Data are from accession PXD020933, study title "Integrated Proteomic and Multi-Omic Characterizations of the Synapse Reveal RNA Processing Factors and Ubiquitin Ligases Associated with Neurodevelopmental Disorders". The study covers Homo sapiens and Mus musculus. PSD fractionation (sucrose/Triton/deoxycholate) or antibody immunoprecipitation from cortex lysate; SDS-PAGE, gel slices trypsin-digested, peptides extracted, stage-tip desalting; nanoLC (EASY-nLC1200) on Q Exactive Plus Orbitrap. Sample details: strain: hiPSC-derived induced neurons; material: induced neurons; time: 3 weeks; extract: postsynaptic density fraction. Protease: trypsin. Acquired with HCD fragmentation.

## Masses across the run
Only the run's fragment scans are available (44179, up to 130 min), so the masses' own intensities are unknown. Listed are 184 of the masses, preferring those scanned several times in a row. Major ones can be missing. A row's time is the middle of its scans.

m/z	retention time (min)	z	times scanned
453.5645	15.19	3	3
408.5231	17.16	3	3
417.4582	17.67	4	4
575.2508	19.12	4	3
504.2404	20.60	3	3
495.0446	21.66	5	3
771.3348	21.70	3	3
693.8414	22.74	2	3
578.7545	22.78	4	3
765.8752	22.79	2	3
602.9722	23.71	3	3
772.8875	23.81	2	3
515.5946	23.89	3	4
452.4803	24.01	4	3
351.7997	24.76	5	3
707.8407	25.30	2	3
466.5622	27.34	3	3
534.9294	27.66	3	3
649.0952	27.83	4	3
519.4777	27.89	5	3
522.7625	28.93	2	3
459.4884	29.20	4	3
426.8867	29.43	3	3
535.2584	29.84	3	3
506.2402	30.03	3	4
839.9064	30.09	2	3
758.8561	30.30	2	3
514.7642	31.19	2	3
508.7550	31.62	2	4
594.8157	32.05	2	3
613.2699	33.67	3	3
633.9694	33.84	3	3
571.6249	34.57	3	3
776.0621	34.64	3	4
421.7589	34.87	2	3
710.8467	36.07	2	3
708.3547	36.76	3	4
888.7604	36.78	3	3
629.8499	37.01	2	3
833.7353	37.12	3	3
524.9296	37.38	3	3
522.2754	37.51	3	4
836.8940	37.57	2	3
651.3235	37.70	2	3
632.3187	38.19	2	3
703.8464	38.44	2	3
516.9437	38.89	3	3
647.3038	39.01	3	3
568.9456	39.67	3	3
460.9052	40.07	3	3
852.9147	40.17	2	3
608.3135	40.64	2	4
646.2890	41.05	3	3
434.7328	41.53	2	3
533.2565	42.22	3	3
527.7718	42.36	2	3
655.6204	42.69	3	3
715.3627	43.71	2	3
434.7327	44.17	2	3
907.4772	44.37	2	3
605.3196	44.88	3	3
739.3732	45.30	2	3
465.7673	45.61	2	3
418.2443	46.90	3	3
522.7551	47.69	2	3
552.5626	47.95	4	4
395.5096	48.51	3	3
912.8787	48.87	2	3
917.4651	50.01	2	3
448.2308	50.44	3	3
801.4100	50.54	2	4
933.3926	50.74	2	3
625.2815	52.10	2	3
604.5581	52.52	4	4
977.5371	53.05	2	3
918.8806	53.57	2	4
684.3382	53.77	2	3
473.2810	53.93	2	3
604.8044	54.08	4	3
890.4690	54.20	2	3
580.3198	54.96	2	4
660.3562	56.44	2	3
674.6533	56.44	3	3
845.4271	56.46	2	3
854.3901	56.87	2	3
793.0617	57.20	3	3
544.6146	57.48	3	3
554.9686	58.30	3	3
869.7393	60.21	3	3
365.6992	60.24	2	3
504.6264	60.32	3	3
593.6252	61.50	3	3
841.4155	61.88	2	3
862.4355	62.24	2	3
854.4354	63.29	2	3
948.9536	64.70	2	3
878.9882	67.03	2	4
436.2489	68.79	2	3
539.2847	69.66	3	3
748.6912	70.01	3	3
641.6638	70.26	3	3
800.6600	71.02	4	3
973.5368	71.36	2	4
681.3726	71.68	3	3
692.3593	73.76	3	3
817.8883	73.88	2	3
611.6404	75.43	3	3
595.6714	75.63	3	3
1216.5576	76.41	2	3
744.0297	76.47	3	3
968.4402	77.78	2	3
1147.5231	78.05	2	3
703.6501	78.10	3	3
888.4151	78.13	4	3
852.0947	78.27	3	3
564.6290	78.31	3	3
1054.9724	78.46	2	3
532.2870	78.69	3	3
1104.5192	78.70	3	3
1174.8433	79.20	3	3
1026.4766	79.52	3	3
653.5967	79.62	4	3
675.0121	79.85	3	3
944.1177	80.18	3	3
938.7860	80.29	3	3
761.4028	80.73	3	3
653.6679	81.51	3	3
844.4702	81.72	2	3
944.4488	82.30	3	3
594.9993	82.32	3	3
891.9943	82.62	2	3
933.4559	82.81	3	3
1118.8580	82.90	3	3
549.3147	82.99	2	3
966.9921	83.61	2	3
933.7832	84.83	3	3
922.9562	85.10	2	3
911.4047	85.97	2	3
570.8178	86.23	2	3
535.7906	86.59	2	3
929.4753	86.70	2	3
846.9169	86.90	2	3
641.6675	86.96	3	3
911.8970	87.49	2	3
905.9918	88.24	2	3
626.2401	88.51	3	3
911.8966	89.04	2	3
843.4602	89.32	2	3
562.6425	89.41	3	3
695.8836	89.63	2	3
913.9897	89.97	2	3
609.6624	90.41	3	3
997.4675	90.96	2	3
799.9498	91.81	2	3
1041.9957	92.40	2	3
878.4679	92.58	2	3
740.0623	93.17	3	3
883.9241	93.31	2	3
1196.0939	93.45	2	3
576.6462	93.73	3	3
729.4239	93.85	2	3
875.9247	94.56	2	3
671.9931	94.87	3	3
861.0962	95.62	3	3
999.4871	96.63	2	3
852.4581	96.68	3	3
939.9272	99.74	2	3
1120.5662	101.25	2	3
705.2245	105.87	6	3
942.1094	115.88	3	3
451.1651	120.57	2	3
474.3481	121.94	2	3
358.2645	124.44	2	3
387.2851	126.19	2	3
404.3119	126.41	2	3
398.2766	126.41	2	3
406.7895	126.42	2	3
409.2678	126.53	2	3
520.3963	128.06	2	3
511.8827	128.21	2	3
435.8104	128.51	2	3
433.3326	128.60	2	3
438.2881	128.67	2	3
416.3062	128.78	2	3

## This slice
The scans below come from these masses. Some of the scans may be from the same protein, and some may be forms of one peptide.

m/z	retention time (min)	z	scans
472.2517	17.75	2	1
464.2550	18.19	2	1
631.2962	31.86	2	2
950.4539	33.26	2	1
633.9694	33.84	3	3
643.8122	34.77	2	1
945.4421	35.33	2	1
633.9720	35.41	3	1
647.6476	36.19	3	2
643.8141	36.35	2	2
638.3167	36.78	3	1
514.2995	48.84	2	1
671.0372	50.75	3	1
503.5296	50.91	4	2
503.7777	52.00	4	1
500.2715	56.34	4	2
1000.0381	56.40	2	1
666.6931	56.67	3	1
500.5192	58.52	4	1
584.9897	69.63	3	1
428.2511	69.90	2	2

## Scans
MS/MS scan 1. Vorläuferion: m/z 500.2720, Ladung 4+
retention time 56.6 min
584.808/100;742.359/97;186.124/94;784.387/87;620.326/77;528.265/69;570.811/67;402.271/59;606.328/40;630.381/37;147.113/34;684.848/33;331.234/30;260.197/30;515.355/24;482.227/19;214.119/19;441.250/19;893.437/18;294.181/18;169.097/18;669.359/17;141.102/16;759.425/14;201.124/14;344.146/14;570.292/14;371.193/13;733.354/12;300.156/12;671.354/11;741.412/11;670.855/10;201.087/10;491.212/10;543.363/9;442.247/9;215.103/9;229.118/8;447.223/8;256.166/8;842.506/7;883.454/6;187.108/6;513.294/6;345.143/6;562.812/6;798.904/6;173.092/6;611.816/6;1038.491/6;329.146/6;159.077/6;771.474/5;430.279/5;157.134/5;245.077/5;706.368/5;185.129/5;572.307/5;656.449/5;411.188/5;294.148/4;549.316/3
Possible identities:
1) DRVQVERDGLAEDLAALK: almost certain
From: Peripherin (PRPH, P41219)
Fragment assignments:
m/z 147.11: y1
m/z 157.13: internal-LA-CO
m/z 173.09: internal-AE-CO
m/z 185.13: internal-LA
m/z 201.09: internal-AE
m/z 201.12: internal-VE-CO
m/z 229.12: internal-VE
m/z 245.08: internal-ED
m/z 256.17: internal-LAA
m/z 260.20: y2
m/z 300.16: internal-DLA
m/z 331.23: y3
m/z 371.19: internal-GLAE
m/z 402.27: y4
m/z 515.36: y5
m/z 528.27: b9(2+)
m/z 584.81: b10(2+)
m/z 611.82: b11-NH3(2+)
m/z 620.33: b11(2+)
m/z 630.38: y6
m/z 684.85: b12(2+)
m/z 733.35: b13-H2O(2+)
m/z 741.41: y7-H2O
m/z 742.36: b13(2+)
m/z 759.43: y7
m/z 798.90: b14(2+)
m/z 1038.49: b9-NH3
Probably mixed in: SAADIIALAR, 2+, precursor 500.79. Ions: b2 159.08, b4 345.14, y4 430.28, y5 543.36, y6 656.45, y7 771.47, y8 842.51

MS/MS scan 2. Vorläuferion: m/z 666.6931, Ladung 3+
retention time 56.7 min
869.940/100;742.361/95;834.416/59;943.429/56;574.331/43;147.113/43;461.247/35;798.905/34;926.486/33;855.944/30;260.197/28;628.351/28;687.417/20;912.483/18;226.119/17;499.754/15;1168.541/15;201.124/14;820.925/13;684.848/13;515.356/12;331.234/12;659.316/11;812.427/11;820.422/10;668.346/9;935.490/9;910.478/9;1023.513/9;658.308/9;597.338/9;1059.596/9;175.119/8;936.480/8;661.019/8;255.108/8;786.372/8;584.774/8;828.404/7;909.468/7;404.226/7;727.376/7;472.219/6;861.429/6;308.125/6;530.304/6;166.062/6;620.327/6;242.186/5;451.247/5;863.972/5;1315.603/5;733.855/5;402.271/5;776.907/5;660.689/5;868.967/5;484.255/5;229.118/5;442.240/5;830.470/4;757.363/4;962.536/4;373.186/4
The same neutral mass as scan 1, at another charge and at about the same time. Shared peaks include that scan's b12(2+), b13(2+), b14(2+), y1, y2, y3, y4 and y5.
Possible identities:
1) DRVQVERDGLAEDLAALK: almost certain
From: Peripherin (PRPH, P41219)
Fragment assignments:
m/z 147.11: y1
m/z 201.12: internal-VE-CO
m/z 229.12: internal-VE
m/z 242.19: y2-H2O
m/z 255.11: b2-NH3
m/z 260.20: y2
m/z 331.23: y3
m/z 402.27: y4
m/z 442.24: b7(2+)
m/z 499.75: b8(2+)
m/z 515.36: y5
m/z 620.33: b11(2+)
m/z 628.35: y17(3+)
m/z 660.69: precursor-H2O(3+)
m/z 661.02: precursor-NH3(3+)
m/z 684.85: b12(2+)
m/z 727.38: b6
m/z 733.86: b13-NH3(2+)
m/z 742.36: b13(2+)
m/z 798.91: b14(2+)
m/z 830.47: y8
m/z 834.42: b15(2+)
m/z 861.43: b16-NH3(2+)
m/z 863.97: y16(2+)
m/z 869.94: b16(2+)
m/z 926.49: b17(2+)

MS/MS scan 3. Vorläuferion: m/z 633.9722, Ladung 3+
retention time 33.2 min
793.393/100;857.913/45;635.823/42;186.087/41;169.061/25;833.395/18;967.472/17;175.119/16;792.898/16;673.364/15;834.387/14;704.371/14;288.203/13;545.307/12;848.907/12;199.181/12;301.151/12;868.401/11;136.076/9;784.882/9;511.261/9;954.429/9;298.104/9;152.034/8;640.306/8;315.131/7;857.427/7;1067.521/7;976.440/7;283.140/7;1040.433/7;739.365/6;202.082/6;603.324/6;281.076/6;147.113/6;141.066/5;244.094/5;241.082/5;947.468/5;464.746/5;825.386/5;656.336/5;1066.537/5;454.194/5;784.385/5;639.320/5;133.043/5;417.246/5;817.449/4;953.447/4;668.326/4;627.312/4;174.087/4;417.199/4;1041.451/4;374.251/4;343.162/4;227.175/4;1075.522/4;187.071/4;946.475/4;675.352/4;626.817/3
Possible identities:
1) GQEPARADQ[Deamidated]LC[Carbamidomethyl]QQELR: highly likely
From: Peripherin (PRPH, P41219)
Fragment assignments:
m/z 133.04: C(cam) immonium
m/z 169.06: b2-NH3
m/z 175.12: y1
m/z 186.09: b2
m/z 187.07: internal-AD
m/z 288.20: y2
m/z 298.10: b3-NH3
m/z 315.13: b3
m/z 417.20: y6(2+)
m/z 417.25: y3
m/z 511.26: internal-PARAD
m/z 545.31: y4
m/z 639.32: b6
m/z 640.31: internal-PARADQ[Deamidated]
m/z 656.34: y5-NH3
m/z 673.36: y5
m/z 784.39: y13-H2O(2+)
m/z 784.88: y13-NH3(2+)
m/z 793.39: y13(2+)
m/z 825.39: b8
m/z 833.40: y6
m/z 848.91: y14-H2O(2+)
m/z 857.91: y14(2+)
m/z 946.48: y7
m/z 954.43: b9
m/z 1067.52: b10
m/z 1075.52: y8

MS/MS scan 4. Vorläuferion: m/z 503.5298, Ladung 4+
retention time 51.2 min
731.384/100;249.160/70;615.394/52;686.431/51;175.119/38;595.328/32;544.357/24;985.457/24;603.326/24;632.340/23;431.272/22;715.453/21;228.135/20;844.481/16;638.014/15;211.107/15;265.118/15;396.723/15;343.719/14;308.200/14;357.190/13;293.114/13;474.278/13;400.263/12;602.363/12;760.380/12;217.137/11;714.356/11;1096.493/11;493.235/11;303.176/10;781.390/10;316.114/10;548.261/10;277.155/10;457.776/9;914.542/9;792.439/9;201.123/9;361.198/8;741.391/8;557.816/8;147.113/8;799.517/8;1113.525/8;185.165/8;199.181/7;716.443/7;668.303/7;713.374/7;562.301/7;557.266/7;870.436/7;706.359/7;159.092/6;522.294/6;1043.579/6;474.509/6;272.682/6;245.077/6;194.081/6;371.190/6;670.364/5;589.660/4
Possible identities:
1) VQVERDGLAEDLAALKQR: almost certain
From: Peripherin (PRPH, P41219)
Fragment assignments:
m/z 175.12: y1
m/z 211.11: b2-NH3
m/z 228.14: b2
m/z 272.68: y4(2+)
m/z 303.18: y2
m/z 308.20: y5(2+)
m/z 316.11: internal-AED
m/z 343.72: y6(2+)
m/z 371.19: internal-GLAE
m/z 400.26: y7(2+)
m/z 431.27: y3
m/z 457.78: y8(2+)
m/z 522.29: y9(2+)
m/z 544.36: y4
m/z 557.82: y10(2+)
m/z 562.30: y15(3+)
m/z 595.33: y16(3+)
m/z 615.39: y5
m/z 638.01: y17(3+)
m/z 686.43: y6
m/z 799.52: y7
m/z 914.54: y8
m/z 1043.58: y9

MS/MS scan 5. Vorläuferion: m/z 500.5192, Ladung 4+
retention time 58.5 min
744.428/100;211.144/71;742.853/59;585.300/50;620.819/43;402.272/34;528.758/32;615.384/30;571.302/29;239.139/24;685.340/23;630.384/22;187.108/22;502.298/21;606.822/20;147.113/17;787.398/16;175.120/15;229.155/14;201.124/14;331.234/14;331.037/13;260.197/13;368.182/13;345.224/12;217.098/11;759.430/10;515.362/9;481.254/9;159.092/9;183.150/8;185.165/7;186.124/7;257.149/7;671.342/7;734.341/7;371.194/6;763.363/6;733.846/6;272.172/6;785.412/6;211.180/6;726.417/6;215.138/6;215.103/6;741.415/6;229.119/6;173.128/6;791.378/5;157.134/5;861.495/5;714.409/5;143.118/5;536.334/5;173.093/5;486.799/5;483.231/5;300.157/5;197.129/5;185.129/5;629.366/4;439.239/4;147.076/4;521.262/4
Relative to scan 1, this peptide measures about 0.99 Da heavier. Shared peaks include that scan's y1, y2, y3, y4, y6 and y7. Shifted by that mass, divided by the ion's charge: scan 1's b9(2+) to 528.76, b10(2+) to 585.30, b11(2+) to 620.82, b12(2+) to 685.34, b13(2+) to 742.85.
Possible identities:
1) DRVQ[Deamidated]VERDGLAEDLAALK: highly likely
From: Peripherin (PRPH, P41219)
Fragment assignments:
m/z 147.11: y1
m/z 260.20: y2
m/z 300.16: internal-DLA
m/z 331.23: y3
m/z 371.19: internal-GLAE
m/z 402.27: y4
m/z 528.76: b9(2+)
m/z 585.30: b10(2+)
m/z 620.82: b11(2+)
m/z 630.38: y6
m/z 685.34: b12(2+)
m/z 733.85: b13-H2O(2+)
m/z 734.34: b13-NH3(2+)
m/z 741.42: y7-H2O
m/z 742.85: b13(2+)
m/z 759.43: y7

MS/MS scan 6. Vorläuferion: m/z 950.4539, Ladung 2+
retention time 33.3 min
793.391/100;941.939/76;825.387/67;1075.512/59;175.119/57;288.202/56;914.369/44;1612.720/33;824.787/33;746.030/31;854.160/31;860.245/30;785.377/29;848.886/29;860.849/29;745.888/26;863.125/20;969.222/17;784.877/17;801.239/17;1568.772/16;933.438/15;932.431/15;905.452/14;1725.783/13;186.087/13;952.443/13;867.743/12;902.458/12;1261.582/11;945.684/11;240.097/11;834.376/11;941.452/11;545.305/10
The same neutral mass as scan 3, at another charge and at about the same time. A modification may sit on another residue here, which would move the fragments between the two sites. Recurring here: that scan's b2, b8, y1, y2, y4, y8 and y13(2+).
Possible identities:
1) GQEPARADQLC[Carbamidomethyl]Q[Deamidated]QELR: highly likely
2) GQEPARADQLC[Carbamidomethyl]QQ[Deamidated]ELR: less likely
These differ only in where the modification sits.
From: Peripherin (PRPH, P41219)
Fragment assignments, assuming the first:
m/z 175.12: y1
m/z 186.09: b2
m/z 288.20: y2
m/z 545.31: y4
m/z 784.88: y13-NH3(2+)
m/z 785.38: y13-NH3(2+) 13C
m/z 793.39: y13(2+)
m/z 825.39: b8
m/z 834.38: y6
m/z 941.45: precursor-H2O(2+)
m/z 941.94: precursor-NH3(2+)
m/z 1075.51: y8
m/z 1261.58: y10
m/z 1725.78: b15

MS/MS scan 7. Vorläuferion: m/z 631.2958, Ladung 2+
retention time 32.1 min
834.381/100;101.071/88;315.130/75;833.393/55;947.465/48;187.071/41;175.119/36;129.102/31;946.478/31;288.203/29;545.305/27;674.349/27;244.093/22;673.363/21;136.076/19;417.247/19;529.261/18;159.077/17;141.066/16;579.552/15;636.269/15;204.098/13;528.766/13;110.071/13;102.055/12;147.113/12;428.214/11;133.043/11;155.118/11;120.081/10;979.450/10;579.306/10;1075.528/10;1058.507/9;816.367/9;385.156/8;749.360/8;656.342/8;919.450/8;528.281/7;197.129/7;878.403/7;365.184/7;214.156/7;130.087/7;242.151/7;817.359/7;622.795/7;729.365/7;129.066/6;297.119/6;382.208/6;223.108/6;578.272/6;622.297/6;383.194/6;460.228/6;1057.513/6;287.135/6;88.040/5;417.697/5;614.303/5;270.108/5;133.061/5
Relative to scan 6, the neutral mass is about 638.32 Da lighter. The peaks in common include scan 6's y1, y2, y4, y6 and y8. Moved by the same mass: that scan's b8 to 187.07 (b2 here).
Possible identities:
1) ADQLC[Carbamidomethyl]Q[Deamidated]QELR: almost certain
From: Peripherin (PRPH, P41219)
Fragment assignments:
m/z 88.04: D immonium
m/z 101.07: Q immonium
m/z 102.06: E immonium
m/z 133.04: C(cam) immonium
m/z 159.08: a2
m/z 175.12: y1
m/z 187.07: b2
m/z 214.16: internal-QL-CO
m/z 242.15: internal-QL
m/z 244.09: internal-DQ
m/z 287.14: a3
m/z 288.20: y2
m/z 297.12: b3-H2O
m/z 315.13: b3
m/z 417.25: y3
m/z 417.70: y6(2+)
m/z 428.21: b4
m/z 528.28: y4-NH3
m/z 529.26: y8-H2O(2+)
m/z 545.31: y4
m/z 622.30: precursor-H2O(2+)
m/z 622.80: precursor-H2O(2+) 13C
m/z 656.34: y5-H2O
m/z 674.35: y5
m/z 816.37: y6-H2O
m/z 817.36: y6-NH3
m/z 834.38: y6
m/z 947.47: y7
m/z 1057.51: y8-H2O
m/z 1058.51: y8-NH3
m/z 1075.53: y8

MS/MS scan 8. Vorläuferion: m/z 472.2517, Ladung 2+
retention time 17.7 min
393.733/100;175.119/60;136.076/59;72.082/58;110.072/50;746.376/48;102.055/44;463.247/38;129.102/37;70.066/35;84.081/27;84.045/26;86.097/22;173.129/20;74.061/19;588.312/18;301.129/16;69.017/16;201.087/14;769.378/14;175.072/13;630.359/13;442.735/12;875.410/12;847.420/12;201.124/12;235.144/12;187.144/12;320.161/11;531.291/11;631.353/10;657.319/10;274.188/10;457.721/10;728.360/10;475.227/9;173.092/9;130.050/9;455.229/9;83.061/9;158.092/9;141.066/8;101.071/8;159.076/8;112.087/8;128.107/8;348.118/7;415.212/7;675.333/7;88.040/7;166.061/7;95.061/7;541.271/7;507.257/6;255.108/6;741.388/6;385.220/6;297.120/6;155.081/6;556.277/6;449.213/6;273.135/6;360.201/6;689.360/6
Possible identities:
1) [Acetyl]-DRVQVER: about even
From: Peripherin (PRPH, P41219), if the peptide is right
Fragment assignments:
m/z 72.08: V immonium
m/z 84.05: E-H2O immonium
m/z 88.04: D immonium
m/z 101.07: Q immonium
m/z 102.06: E immonium
m/z 112.09: R-NH3 immonium
m/z 130.05: a1
m/z 158.09: y1-NH3
m/z 175.12: y1
m/z 297.12: b2-NH3
m/z 385.22: a3
m/z 393.73: y6(2+)
m/z 463.25: precursor-H2O(2+)
m/z 531.29: y4
m/z 541.27: b4
m/z 630.36: y5
m/z 741.39: a6
m/z 769.38: b6

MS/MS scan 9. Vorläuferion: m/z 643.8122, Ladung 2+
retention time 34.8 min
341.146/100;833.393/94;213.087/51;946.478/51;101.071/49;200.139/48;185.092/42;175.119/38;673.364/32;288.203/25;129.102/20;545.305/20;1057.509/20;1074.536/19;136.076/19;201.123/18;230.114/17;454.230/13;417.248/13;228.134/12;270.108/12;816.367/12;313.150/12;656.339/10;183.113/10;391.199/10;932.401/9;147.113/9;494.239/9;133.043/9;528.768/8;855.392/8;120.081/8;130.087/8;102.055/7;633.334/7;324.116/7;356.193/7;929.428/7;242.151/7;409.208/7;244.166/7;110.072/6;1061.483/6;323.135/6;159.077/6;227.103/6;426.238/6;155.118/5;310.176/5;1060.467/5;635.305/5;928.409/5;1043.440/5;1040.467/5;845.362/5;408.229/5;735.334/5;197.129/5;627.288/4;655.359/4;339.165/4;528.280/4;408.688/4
Against scan 7, the neutral mass is about 25.03 Da heavier. Recurring here: that scan's y1, y2, y3 and y4.
Possible identities:
1) [Delta:H(2)C(2)]-ADQLC[Carbamidomethyl]QQELR: highly likely
From: Peripherin (PRPH, P41219)
Fragment assignments:
m/z 101.07: Q immonium
m/z 102.06: E immonium
m/z 133.04: C(cam) immonium
m/z 175.12: y1
m/z 185.09: a2
m/z 213.09: b2
m/z 242.15: internal-QL
m/z 288.20: y2
m/z 313.15: a3
m/z 323.14: b3-H2O
m/z 324.12: b3-NH3
m/z 341.15: b3
m/z 408.69: y6-NH3(2+)
m/z 417.25: y3
m/z 426.24: a4
m/z 454.23: b4
m/z 528.28: y4-NH3
m/z 528.77: y8-H2O(2+)
m/z 545.31: y4
m/z 635.31: precursor-NH3(2+)
m/z 655.36: y5-H2O
m/z 656.34: y5-NH3
m/z 673.36: y5
m/z 816.37: y6-NH3
m/z 833.39: y6
m/z 946.48: y7
m/z 1057.51: y8-NH3
m/z 1074.54: y8

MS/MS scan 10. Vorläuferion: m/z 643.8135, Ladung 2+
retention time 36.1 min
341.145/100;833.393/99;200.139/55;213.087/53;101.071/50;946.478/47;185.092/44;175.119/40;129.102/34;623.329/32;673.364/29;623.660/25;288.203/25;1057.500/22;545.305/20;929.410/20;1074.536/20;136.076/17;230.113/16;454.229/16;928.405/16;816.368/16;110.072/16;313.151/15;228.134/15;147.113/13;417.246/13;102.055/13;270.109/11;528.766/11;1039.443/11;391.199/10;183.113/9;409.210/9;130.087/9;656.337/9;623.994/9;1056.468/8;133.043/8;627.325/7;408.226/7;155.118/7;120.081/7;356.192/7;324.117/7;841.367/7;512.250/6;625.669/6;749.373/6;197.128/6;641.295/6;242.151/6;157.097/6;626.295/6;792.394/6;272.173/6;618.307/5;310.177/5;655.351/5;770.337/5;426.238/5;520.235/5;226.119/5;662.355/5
Same precursor as scan 9. Recurring here: scan 9's y1, y2, y3, y4, y5, y6, y7 and y8.
Possible identities:
1) [Delta:H(2)C(2)]-ADQLC[Carbamidomethyl]QQELR: highly likely
From: Peripherin (PRPH, P41219)
Fragment assignments:
m/z 101.07: Q immonium
m/z 102.06: E immonium
m/z 133.04: C(cam) immonium
m/z 175.12: y1
m/z 185.09: a2
m/z 213.09: b2
m/z 242.15: internal-QL
m/z 288.20: y2
m/z 313.15: a3
m/z 324.12: b3-NH3
m/z 341.15: b3
m/z 417.25: y3
m/z 454.23: b4
m/z 528.77: y8-H2O(2+)
m/z 545.31: y4
m/z 655.35: y5-H2O
m/z 656.34: y5-NH3
m/z 673.36: y5
m/z 816.37: y6-NH3
m/z 833.39: y6
m/z 946.48: y7
m/z 1074.54: y8

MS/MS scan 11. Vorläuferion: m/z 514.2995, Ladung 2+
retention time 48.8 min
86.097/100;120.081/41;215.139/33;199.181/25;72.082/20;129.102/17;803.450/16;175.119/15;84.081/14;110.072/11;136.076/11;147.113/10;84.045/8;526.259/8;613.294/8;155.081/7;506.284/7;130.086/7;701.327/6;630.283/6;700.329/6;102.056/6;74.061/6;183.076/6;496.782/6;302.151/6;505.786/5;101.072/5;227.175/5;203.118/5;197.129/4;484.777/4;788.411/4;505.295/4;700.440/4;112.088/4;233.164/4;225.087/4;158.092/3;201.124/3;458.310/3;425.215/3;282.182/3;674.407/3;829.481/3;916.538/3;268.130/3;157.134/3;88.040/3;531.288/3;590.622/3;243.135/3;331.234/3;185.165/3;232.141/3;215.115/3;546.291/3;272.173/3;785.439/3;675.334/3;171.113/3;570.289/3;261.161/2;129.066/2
Possible identities:
1) [Acetyl]-RELELLGR: more likely than not
From: Peripherin (PRPH, P41219), if the peptide is right
Fragment assignments:
m/z 84.05: E-H2O immonium
m/z 86.10: L/I immonium
m/z 102.06: E immonium
m/z 112.09: R-NH3 immonium
m/z 158.09: y1-NH3
m/z 175.12: y1
m/z 215.12: y2-NH3
m/z 232.14: y2
m/z 458.31: y4
m/z 505.30: precursor-H2O(2+)
m/z 505.79: precursor-NH3(2+)
m/z 506.28: precursor-NH3(2+) 13C
m/z 570.29: b4
m/z 700.44: y6
m/z 829.48: y7

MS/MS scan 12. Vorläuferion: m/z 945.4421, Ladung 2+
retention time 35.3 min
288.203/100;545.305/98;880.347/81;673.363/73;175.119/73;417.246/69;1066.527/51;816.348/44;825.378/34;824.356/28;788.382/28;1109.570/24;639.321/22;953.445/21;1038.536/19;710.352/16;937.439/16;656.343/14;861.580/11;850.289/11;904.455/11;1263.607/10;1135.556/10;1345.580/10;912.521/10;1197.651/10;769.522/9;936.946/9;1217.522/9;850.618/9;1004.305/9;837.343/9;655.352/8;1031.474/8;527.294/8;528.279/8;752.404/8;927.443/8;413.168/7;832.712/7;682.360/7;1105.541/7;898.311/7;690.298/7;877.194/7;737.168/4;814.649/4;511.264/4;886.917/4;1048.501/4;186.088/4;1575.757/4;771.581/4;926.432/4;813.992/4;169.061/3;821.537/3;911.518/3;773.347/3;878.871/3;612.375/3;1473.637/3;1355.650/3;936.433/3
Compared with scan 6, the neutral mass is about 10.02 Da lighter. Shared peaks include that scan's b2, b8, y1, y2 and y4. Shifted by that mass, divided by the ion's charge: that scan's y6 to 824.36, y13(2+) to 788.38.
Possible identities:
1) GQEPARADQLC[Trioxidation]QQELR: highly likely
From: Peripherin (PRPH, P41219)
Fragment assignments:
m/z 169.06: b2-NH3
m/z 175.12: y1
m/z 186.09: b2
m/z 288.20: y2
m/z 417.25: y3
m/z 511.26: internal-PARAD
m/z 527.29: y4-H2O
m/z 528.28: y4-NH3
m/z 545.31: y4
m/z 639.32: b6
m/z 655.35: y5-H2O
m/z 673.36: y5
m/z 682.36: a7
m/z 710.35: b7
m/z 788.38: y13(2+)
m/z 824.36: y6
m/z 825.38: b8
m/z 936.43: precursor-H2O(2+)
m/z 937.44: y7
m/z 953.45: b9
m/z 1038.54: a10
m/z 1066.53: b10
m/z 1217.52: b11
m/z 1345.58: b12
m/z 1473.64: b13
m/z 1575.76: y13

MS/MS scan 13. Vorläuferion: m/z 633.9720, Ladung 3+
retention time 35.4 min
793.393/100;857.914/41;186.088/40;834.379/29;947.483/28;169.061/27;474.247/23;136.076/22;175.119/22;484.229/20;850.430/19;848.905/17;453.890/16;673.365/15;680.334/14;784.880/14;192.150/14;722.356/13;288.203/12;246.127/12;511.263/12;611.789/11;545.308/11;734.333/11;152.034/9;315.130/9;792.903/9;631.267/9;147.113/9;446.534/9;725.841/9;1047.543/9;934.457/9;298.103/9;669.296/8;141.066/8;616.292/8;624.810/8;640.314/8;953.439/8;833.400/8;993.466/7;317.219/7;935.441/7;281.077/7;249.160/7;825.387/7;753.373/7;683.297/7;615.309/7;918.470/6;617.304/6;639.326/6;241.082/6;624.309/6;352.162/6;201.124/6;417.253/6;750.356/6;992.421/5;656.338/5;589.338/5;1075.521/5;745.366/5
Possible identities:
1) GQEPARADQLC[Carbamidomethyl]Q[Deamidated]QELR: about even
2) GQEPARADQ[Deamidated]LC[Carbamidomethyl]QQELR: less likely
These differ only in where the modification sits.
From: Peripherin (PRPH, P41219)
Fragment assignments, assuming the first:
m/z 169.06: b2-NH3
m/z 175.12: y1
m/z 186.09: b2
m/z 288.20: y2
m/z 298.10: b3-NH3
m/z 315.13: b3
m/z 511.26: internal-PARAD
m/z 545.31: y4
m/z 639.33: b6
m/z 656.34: y5-H2O
m/z 669.30: b12-H2O(2+)
m/z 784.88: y13-NH3(2+)
m/z 793.39: y13(2+)
m/z 825.39: b8
m/z 834.38: y6
m/z 848.91: y14-H2O(2+)
m/z 857.91: y14(2+)
m/z 935.44: b9-H2O
m/z 953.44: b9
m/z 1075.52: y8

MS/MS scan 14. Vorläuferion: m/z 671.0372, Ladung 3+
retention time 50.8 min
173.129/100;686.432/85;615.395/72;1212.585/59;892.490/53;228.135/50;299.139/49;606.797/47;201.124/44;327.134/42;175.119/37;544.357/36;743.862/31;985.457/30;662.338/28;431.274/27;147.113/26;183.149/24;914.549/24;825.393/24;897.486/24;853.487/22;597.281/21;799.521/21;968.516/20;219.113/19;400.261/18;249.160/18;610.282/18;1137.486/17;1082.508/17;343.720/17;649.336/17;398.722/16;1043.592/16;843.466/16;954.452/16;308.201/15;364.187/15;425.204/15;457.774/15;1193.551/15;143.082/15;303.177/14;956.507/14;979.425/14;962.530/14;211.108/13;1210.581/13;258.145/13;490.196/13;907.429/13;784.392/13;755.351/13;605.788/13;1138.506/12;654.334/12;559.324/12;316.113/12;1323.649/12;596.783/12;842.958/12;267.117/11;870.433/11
The same neutral mass as scan 4, at another charge and at about the same time. Recurring here: that scan's y5(2+), y6, y6(2+), y7, y7(2+), y8, y8(2+) and y9.
Possible identities:
1) VQVERDGLAEDLAALKQR: almost certain
From: Peripherin (PRPH, P41219)
Fragment assignments:
m/z 143.08: internal-AA
m/z 175.12: y1
m/z 211.11: b2-NH3
m/z 228.14: b2
m/z 303.18: y2
m/z 308.20: y5(2+)
m/z 316.11: internal-AED
m/z 343.72: y6(2+)
m/z 364.19: b6(2+)
m/z 400.26: y7(2+)
m/z 431.27: y3
m/z 457.77: y8(2+)
m/z 544.36: y4
m/z 606.80: b11(2+)
m/z 615.40: y5
m/z 654.33: b12-H2O(2+)
m/z 686.43: y6
m/z 784.39: b7
m/z 799.52: y7
m/z 842.96: y15(2+)
m/z 843.47: y15(2+) 13C
m/z 892.49: y16(2+)
m/z 897.49: b8
m/z 914.55: y8
m/z 956.51: y17(2+)
m/z 968.52: b9
m/z 1043.59: y9
m/z 1212.59: b11
Probably mixed in: SLYYYIQQDTKGDYQK, 3+, precursor 671.66. Ions: y1 147.11, b2 201.12, y5 610.28, y8 954.45, y9 1082.51, y11 1323.65

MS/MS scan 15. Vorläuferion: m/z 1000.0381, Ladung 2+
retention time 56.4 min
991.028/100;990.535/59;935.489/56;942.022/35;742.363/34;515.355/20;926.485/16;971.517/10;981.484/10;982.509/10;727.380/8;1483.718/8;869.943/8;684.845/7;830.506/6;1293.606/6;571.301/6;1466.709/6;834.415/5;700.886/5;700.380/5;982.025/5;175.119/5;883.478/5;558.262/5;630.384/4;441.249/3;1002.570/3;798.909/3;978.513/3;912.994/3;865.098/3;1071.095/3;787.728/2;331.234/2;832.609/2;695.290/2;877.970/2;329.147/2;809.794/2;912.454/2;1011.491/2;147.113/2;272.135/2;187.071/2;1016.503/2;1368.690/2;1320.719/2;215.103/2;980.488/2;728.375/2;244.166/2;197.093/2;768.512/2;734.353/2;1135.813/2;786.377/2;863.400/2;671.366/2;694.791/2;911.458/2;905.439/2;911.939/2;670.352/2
Possible identities:
1) DRVQVERDGLAEDLAALK selected as M+1: almost certain
From: Peripherin (PRPH, P41219)
Fragment assignments:
m/z 147.11: y1
m/z 272.14: b2
m/z 331.23: y3
m/z 515.36: y5
m/z 630.38: y6
m/z 684.85: b12(2+)
m/z 727.38: b6
m/z 742.36: b13(2+)
m/z 798.91: b14(2+)
m/z 834.42: b15(2+)
m/z 869.94: b16(2+)
m/z 883.48: b7
m/z 926.49: b17(2+)
m/z 942.02: y17(2+)
m/z 980.49: b8-H2O
m/z 981.48: b8-NH3
m/z 990.54: precursor-H2O(2+)
m/z 991.03: precursor-NH3(2+)
m/z 1368.69: b12
m/z 1466.71: b13-NH3
m/z 1483.72: b13

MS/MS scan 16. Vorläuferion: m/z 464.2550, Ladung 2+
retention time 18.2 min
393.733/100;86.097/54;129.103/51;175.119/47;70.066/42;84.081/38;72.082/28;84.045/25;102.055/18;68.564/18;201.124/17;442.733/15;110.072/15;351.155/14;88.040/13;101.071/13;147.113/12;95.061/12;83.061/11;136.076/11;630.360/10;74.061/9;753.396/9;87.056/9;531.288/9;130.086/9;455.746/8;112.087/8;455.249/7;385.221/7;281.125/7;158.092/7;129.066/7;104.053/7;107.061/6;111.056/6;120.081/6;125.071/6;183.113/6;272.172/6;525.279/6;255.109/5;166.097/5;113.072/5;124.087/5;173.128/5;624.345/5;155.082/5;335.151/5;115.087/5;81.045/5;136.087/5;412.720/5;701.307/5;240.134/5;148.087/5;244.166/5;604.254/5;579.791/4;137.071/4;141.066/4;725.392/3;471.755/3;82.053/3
Possible identities:
1) [Delta:H(2)C(2)]-DRVQVER: about even
From: Peripherin (PRPH, P41219), if the peptide is right
Fragment assignments:
m/z 72.08: V immonium
m/z 84.05: E-H2O immonium
m/z 88.04: D immonium
m/z 101.07: Q immonium
m/z 102.06: E immonium
m/z 112.09: R-NH3 immonium
m/z 158.09: y1-NH3
m/z 175.12: y1
m/z 281.13: b2-NH3
m/z 385.22: y3-H2O
m/z 393.73: y6(2+)
m/z 455.25: precursor-H2O(2+)
m/z 455.75: precursor-NH3(2+)
m/z 525.28: b4
m/z 531.29: y4
m/z 624.35: b5
m/z 630.36: y5
m/z 725.39: a6
m/z 753.40: b6

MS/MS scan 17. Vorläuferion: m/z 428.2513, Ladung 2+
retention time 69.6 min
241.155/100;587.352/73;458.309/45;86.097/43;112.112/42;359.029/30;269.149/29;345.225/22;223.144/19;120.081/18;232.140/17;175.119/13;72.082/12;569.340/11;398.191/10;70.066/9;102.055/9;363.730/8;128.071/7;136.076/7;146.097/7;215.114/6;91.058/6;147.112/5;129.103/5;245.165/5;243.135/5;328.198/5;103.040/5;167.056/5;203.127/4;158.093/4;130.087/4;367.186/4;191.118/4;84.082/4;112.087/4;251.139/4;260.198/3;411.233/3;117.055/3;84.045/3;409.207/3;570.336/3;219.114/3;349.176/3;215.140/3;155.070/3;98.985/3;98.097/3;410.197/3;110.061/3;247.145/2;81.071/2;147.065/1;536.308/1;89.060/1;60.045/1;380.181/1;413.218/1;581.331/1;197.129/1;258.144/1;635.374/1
Possible identities:
1) [Delta:H(2)C(2)]-ELELLGR: more likely than not
From: Peripherin (PRPH, P41219), if the peptide is right
Fragment assignments:
m/z 84.05: E-H2O immonium
m/z 86.10: L/I immonium
m/z 102.06: E immonium
m/z 112.09: R-NH3 immonium
m/z 128.07: a1
m/z 158.09: y1-NH3
m/z 175.12: y1
m/z 215.11: y2-NH3
m/z 215.14: internal-LE-CO
m/z 232.14: y2
m/z 241.16: a2
m/z 243.14: internal-LE
m/z 251.14: b2-H2O
m/z 269.15: b2
m/z 328.20: y3-NH3
m/z 345.23: y3
m/z 380.18: b3-H2O
m/z 398.19: b3
m/z 458.31: y4
m/z 569.34: y5-H2O
m/z 587.35: y5

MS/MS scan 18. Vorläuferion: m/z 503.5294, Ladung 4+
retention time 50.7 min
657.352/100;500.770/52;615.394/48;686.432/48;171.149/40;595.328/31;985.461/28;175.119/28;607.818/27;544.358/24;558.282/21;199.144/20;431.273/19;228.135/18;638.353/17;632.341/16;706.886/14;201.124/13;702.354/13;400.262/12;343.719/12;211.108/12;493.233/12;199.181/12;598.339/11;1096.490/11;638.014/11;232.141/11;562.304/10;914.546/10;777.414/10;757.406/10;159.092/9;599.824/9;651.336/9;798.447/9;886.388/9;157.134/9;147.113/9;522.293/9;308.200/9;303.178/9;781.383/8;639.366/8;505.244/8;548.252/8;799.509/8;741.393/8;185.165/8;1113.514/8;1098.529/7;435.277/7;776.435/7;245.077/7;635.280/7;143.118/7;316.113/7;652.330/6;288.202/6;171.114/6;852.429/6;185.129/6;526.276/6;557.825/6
Same neutral mass as scan 14, in a different charge state and at about the same time. The peaks in common include scan 14's y4, y5, y5(2+), y6, y6(2+), y7, y7(2+) and y8.
Possible identities:
1) VQVERDGLAEDLAALKQR: almost certain
From: Peripherin (PRPH, P41219)
Fragment assignments:
m/z 175.12: y1
m/z 211.11: b2-NH3
m/z 228.14: b2
m/z 303.18: y2
m/z 308.20: y5(2+)
m/z 316.11: internal-AED
m/z 343.72: y6(2+)
m/z 400.26: y7(2+)
m/z 431.27: y3
m/z 522.29: y9(2+)
m/z 544.36: y4
m/z 562.30: y15(3+)
m/z 595.33: y16(3+)
m/z 615.39: y5
m/z 638.01: y17(3+)
m/z 638.35: y17(3+) 13C
m/z 686.43: y6
m/z 799.51: y7
m/z 914.55: y8

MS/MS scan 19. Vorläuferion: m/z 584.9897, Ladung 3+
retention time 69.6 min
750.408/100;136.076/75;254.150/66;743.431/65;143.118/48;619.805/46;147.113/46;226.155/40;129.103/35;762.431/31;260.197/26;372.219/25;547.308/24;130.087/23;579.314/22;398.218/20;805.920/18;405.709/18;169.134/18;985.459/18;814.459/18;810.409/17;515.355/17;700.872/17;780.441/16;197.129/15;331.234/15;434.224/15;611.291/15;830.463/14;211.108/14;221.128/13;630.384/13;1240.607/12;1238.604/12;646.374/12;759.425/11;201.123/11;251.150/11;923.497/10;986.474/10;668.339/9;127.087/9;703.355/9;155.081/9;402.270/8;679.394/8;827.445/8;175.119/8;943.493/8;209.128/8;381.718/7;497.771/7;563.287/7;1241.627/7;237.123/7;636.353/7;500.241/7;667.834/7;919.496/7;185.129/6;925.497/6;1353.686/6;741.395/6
Compared with scan 2, this peptide measures about 245.11 Da lighter. Shared peaks include that scan's y1, y2, y3, y4, y5 and y8. Moved by the same mass, divided by the ion's charge: scan 2's b11(2+) to 497.77 (b9(2+) here), b13(2+) to 619.81 (b11(2+) here).
Possible identities:
1) [Delta:H(2)C(2)]-VQVERDGLAEDLAALK: about even
From: Peripherin (PRPH, P41219), if the peptide is right
Fragment assignments:
m/z 129.10: y1-H2O
m/z 130.09: y1-NH3
m/z 147.11: y1
m/z 185.13: internal-LA
m/z 226.16: a2
m/z 237.12: b2-NH3
m/z 254.15: b2
m/z 260.20: y2
m/z 331.23: y3
m/z 402.27: y4
m/z 405.71: b7(2+)
m/z 497.77: b9(2+)
m/z 515.36: y5
m/z 579.31: precursor-NH3(3+)
m/z 611.29: b11-NH3(2+)
m/z 619.81: b11(2+)
m/z 630.38: y6
m/z 636.35: y12(2+)
m/z 667.83: b12-NH3(2+)
m/z 668.34: b12-NH3(2+) 13C
m/z 700.87: y13(2+)
m/z 703.36: b13-NH3(2+)
m/z 741.40: y14-H2O(2+)
m/z 750.41: y14(2+)
m/z 759.43: y7
m/z 805.92: y15-NH3(2+)
m/z 810.41: b7
m/z 830.46: y8
m/z 923.50: b8
m/z 1238.60: b11

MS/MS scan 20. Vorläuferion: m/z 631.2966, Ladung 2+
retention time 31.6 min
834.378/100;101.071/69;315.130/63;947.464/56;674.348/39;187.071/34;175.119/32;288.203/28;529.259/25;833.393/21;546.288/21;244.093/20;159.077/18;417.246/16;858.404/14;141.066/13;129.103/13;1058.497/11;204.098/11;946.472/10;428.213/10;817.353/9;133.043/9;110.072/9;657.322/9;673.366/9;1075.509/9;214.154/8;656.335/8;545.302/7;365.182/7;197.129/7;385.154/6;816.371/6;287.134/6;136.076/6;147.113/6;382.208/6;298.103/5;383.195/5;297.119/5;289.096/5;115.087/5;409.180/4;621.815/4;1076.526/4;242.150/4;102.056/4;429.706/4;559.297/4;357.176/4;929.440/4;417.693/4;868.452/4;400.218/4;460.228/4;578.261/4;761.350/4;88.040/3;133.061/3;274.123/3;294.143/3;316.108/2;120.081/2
Same precursor as scan 7. A modification may sit on another residue here, which would move the fragments between the two sites. The peaks in common include scan 7's b4, y1, y2, y3, y5, y6, y6(2+) and y7.
Possible identities:
1) ADQLC[Carbamidomethyl]QQ[Deamidated]ELR: highly likely
2) ADQLC[Carbamidomethyl]Q[Deamidated]QELR: less likely
These differ only in where the modification sits.
From: Peripherin (PRPH, P41219)
Fragment assignments, assuming the first:
m/z 88.04: D immonium
m/z 101.07: Q immonium
m/z 102.06: E immonium
m/z 133.04: C(cam) immonium
m/z 159.08: a2
m/z 175.12: y1
m/z 187.07: b2
m/z 214.15: internal-QL-CO
m/z 242.15: internal-QL
m/z 244.09: internal-DQ
m/z 274.12: internal-LC[Carbamidomethyl]
m/z 287.13: a3
m/z 288.20: y2
m/z 289.10: internal-C[Carbamidomethyl]Q
m/z 297.12: b3-H2O
m/z 298.10: b3-NH3
m/z 315.13: b3
m/z 357.18: internal-DQL
m/z 400.22: y3-NH3
m/z 409.18: y6-NH3(2+)
m/z 417.25: y3
m/z 417.69: y6(2+)
m/z 428.21: b4
m/z 529.26: y4-NH3
m/z 546.29: y4
m/z 656.34: y5-H2O
m/z 657.32: y5-NH3
m/z 674.35: y5
m/z 816.37: y6-H2O
m/z 817.35: y6-NH3
m/z 834.38: y6
m/z 947.46: y7
m/z 1058.50: y8-NH3

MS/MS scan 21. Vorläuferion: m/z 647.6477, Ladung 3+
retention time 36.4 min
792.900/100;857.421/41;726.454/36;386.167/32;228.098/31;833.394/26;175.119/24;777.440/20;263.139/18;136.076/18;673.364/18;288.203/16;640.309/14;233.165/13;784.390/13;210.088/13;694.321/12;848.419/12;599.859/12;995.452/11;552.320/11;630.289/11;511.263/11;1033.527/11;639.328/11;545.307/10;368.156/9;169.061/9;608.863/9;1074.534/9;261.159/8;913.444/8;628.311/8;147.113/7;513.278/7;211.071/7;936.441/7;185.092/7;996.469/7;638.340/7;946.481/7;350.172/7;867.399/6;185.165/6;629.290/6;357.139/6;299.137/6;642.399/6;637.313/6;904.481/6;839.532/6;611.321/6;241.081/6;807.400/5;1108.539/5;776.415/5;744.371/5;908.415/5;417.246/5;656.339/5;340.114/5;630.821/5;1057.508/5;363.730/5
Against scan 3, the neutral mass is about 41.03 Da heavier. The peaks in common include scan 3's y1, y2, y3, y4, y5, y6 and y7. Shifted by that mass: that scan's b9 to 995.45, b10 to 1108.54.
Possible identities:
1) [Acetyl]-GQEPARADQLC[Carbamidomethyl]QQELR: more likely than not
From: Peripherin (PRPH, P41219), if the peptide is right
Fragment assignments:
m/z 175.12: y1
m/z 210.09: b2-H2O
m/z 211.07: b2-NH3
m/z 228.10: b2
m/z 288.20: y2
m/z 340.11: b3-NH3
m/z 357.14: b3
m/z 368.16: internal-QQE-H2O
m/z 386.17: internal-QQE
m/z 417.25: y3
m/z 511.26: internal-PARAD
m/z 545.31: y4
m/z 656.34: y5-NH3
m/z 673.36: y5
m/z 744.37: y12(2+)
m/z 784.39: y13-NH3(2+)
m/z 792.90: y13(2+)
m/z 833.39: y6
m/z 848.42: y14-H2O(2+)
m/z 857.42: y14(2+)
m/z 867.40: b8
m/z 946.48: y7
m/z 995.45: b9
m/z 1057.51: y8-NH3
m/z 1074.53: y8
m/z 1108.54: b10

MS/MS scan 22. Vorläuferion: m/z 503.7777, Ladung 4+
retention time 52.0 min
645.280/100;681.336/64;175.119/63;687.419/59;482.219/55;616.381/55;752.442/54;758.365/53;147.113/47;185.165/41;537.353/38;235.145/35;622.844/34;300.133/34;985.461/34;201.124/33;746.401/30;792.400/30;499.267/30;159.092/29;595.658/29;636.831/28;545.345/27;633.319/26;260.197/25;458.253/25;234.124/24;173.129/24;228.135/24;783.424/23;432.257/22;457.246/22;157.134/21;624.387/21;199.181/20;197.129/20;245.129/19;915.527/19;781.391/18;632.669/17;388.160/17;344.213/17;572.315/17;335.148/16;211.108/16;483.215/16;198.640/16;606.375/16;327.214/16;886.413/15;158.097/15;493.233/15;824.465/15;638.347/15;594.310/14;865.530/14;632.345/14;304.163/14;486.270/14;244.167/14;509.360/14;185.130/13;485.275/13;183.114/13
Relative to scan 4, this peptide measures about 0.99 Da heavier. Shared peaks include scan 4's b2 and y1. Moved by the same mass: scan 4's y2 to 304.16, y3 to 432.26, y4 to 545.35, y5 to 616.38, y6 to 687.42.
Possible identities:
1) VQVERDGLAEDLAALKQ[Deamidated]R: almost certain
From: Peripherin (PRPH, P41219)
Fragment assignments:
m/z 175.12: y1
m/z 211.11: b2-NH3
m/z 228.14: b2
m/z 304.16: y2
m/z 344.21: y6(2+)
m/z 432.26: y3
m/z 545.35: y4
m/z 595.66: y16(3+)
m/z 616.38: y5
m/z 638.35: y17(3+)
m/z 687.42: y6
m/z 915.53: y8

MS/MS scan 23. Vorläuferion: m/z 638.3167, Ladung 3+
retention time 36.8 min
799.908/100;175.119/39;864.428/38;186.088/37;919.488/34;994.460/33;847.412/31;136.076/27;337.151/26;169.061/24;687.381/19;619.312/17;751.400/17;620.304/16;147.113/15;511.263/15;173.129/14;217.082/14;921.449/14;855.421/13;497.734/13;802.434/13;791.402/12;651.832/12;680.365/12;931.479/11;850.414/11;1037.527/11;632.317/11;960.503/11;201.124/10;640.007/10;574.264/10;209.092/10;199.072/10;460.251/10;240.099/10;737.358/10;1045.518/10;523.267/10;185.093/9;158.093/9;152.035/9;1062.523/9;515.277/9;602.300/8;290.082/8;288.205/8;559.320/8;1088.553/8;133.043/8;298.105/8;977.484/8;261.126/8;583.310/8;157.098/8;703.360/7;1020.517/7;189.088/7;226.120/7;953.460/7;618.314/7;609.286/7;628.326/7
Against scan 3, the neutral mass is about 13.03 Da heavier. Recurring here: scan 3's b2, y1 and y2. Moved by the same mass, divided by the ion's charge: that scan's y8 to 1088.55, y13(2+) to 799.91, y14(2+) to 864.43.
Possible identities:
1) GQEPARADQLC[Carbamidomethyl]QQE[Methyl]LR: highly likely
From: Peripherin (PRPH, P41219)
Fragment assignments:
m/z 133.04: C(cam) immonium
m/z 158.09: a2
m/z 169.06: b2-NH3
m/z 175.12: y1
m/z 186.09: b2
m/z 288.21: y2
m/z 298.11: b3-NH3
m/z 511.26: internal-PARAD
m/z 559.32: y4
m/z 602.30: y9(2+)
m/z 619.31: y15(3+)
m/z 632.32: precursor-H2O(3+)
m/z 687.38: y5
m/z 791.40: y13-NH3(2+)
m/z 799.91: y13(2+)
m/z 847.41: y6
m/z 855.42: y14-H2O(2+)
m/z 864.43: y14(2+)
m/z 953.46: b9
m/z 960.50: y7
m/z 1088.55: y8

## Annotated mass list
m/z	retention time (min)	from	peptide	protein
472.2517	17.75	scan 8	[Acetyl]-DRVQVER (uncertain)	PRPH, if the peptide is right
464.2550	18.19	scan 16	[Delta:H(2)C(2)]-DRVQVER (uncertain)	PRPH, if the peptide is right
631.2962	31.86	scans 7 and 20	ADQLC[Carbamidomethyl]Q[Deamidated]QELR	PRPH
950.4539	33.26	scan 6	GQEPARADQLC[Carbamidomethyl]Q[Deamidated]QELR (site uncertain)	PRPH
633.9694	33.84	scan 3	GQEPARADQ[Deamidated]LC[Carbamidomethyl]QQELR	PRPH
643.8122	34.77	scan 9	[Delta:H(2)C(2)]-ADQLC[Carbamidomethyl]QQELR	PRPH
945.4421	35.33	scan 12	GQEPARADQLC[Trioxidation]QQELR	PRPH
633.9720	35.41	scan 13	GQEPARADQLC[Carbamidomethyl]Q[Deamidated]QELR (site uncertain)	PRPH
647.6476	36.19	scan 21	[Acetyl]-GQEPARADQLC[Carbamidomethyl]QQELR (uncertain)	PRPH, if the peptide is right
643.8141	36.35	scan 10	[Delta:H(2)C(2)]-ADQLC[Carbamidomethyl]QQELR	PRPH
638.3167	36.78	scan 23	GQEPARADQLC[Carbamidomethyl]QQE[Methyl]LR	PRPH
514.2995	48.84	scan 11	[Acetyl]-RELELLGR (uncertain)	PRPH, if the peptide is right
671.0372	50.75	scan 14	VQVERDGLAEDLAALKQR	PRPH
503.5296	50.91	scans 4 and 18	VQVERDGLAEDLAALKQR	PRPH
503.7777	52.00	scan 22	VQVERDGLAEDLAALKQ[Deamidated]R	PRPH
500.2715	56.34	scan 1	DRVQVERDGLAEDLAALK	PRPH
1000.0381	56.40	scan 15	DRVQVERDGLAEDLAALK selected as M+1	PRPH
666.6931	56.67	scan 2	DRVQVERDGLAEDLAALK	PRPH
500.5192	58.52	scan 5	DRVQ[Deamidated]VERDGLAEDLAALK	PRPH
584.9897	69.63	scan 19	[Delta:H(2)C(2)]-VQVERDGLAEDLAALK (uncertain)	PRPH, if the peptide is right
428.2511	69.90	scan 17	[Delta:H(2)C(2)]-ELELLGR (uncertain)	PRPH, if the peptide is right

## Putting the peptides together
- Scans 1, 2, 3, 4, 5, 6, 7, 9, 10, 12, 13, 14, 15, 18, 20, 22 and 23: 4 peptides of Peripherin (PRPH, P41219). These scans cover residues 134-149 and 163-182 of its 470 residues. Scans 8, 11, 16, 17, 19 and 21 may belong here too.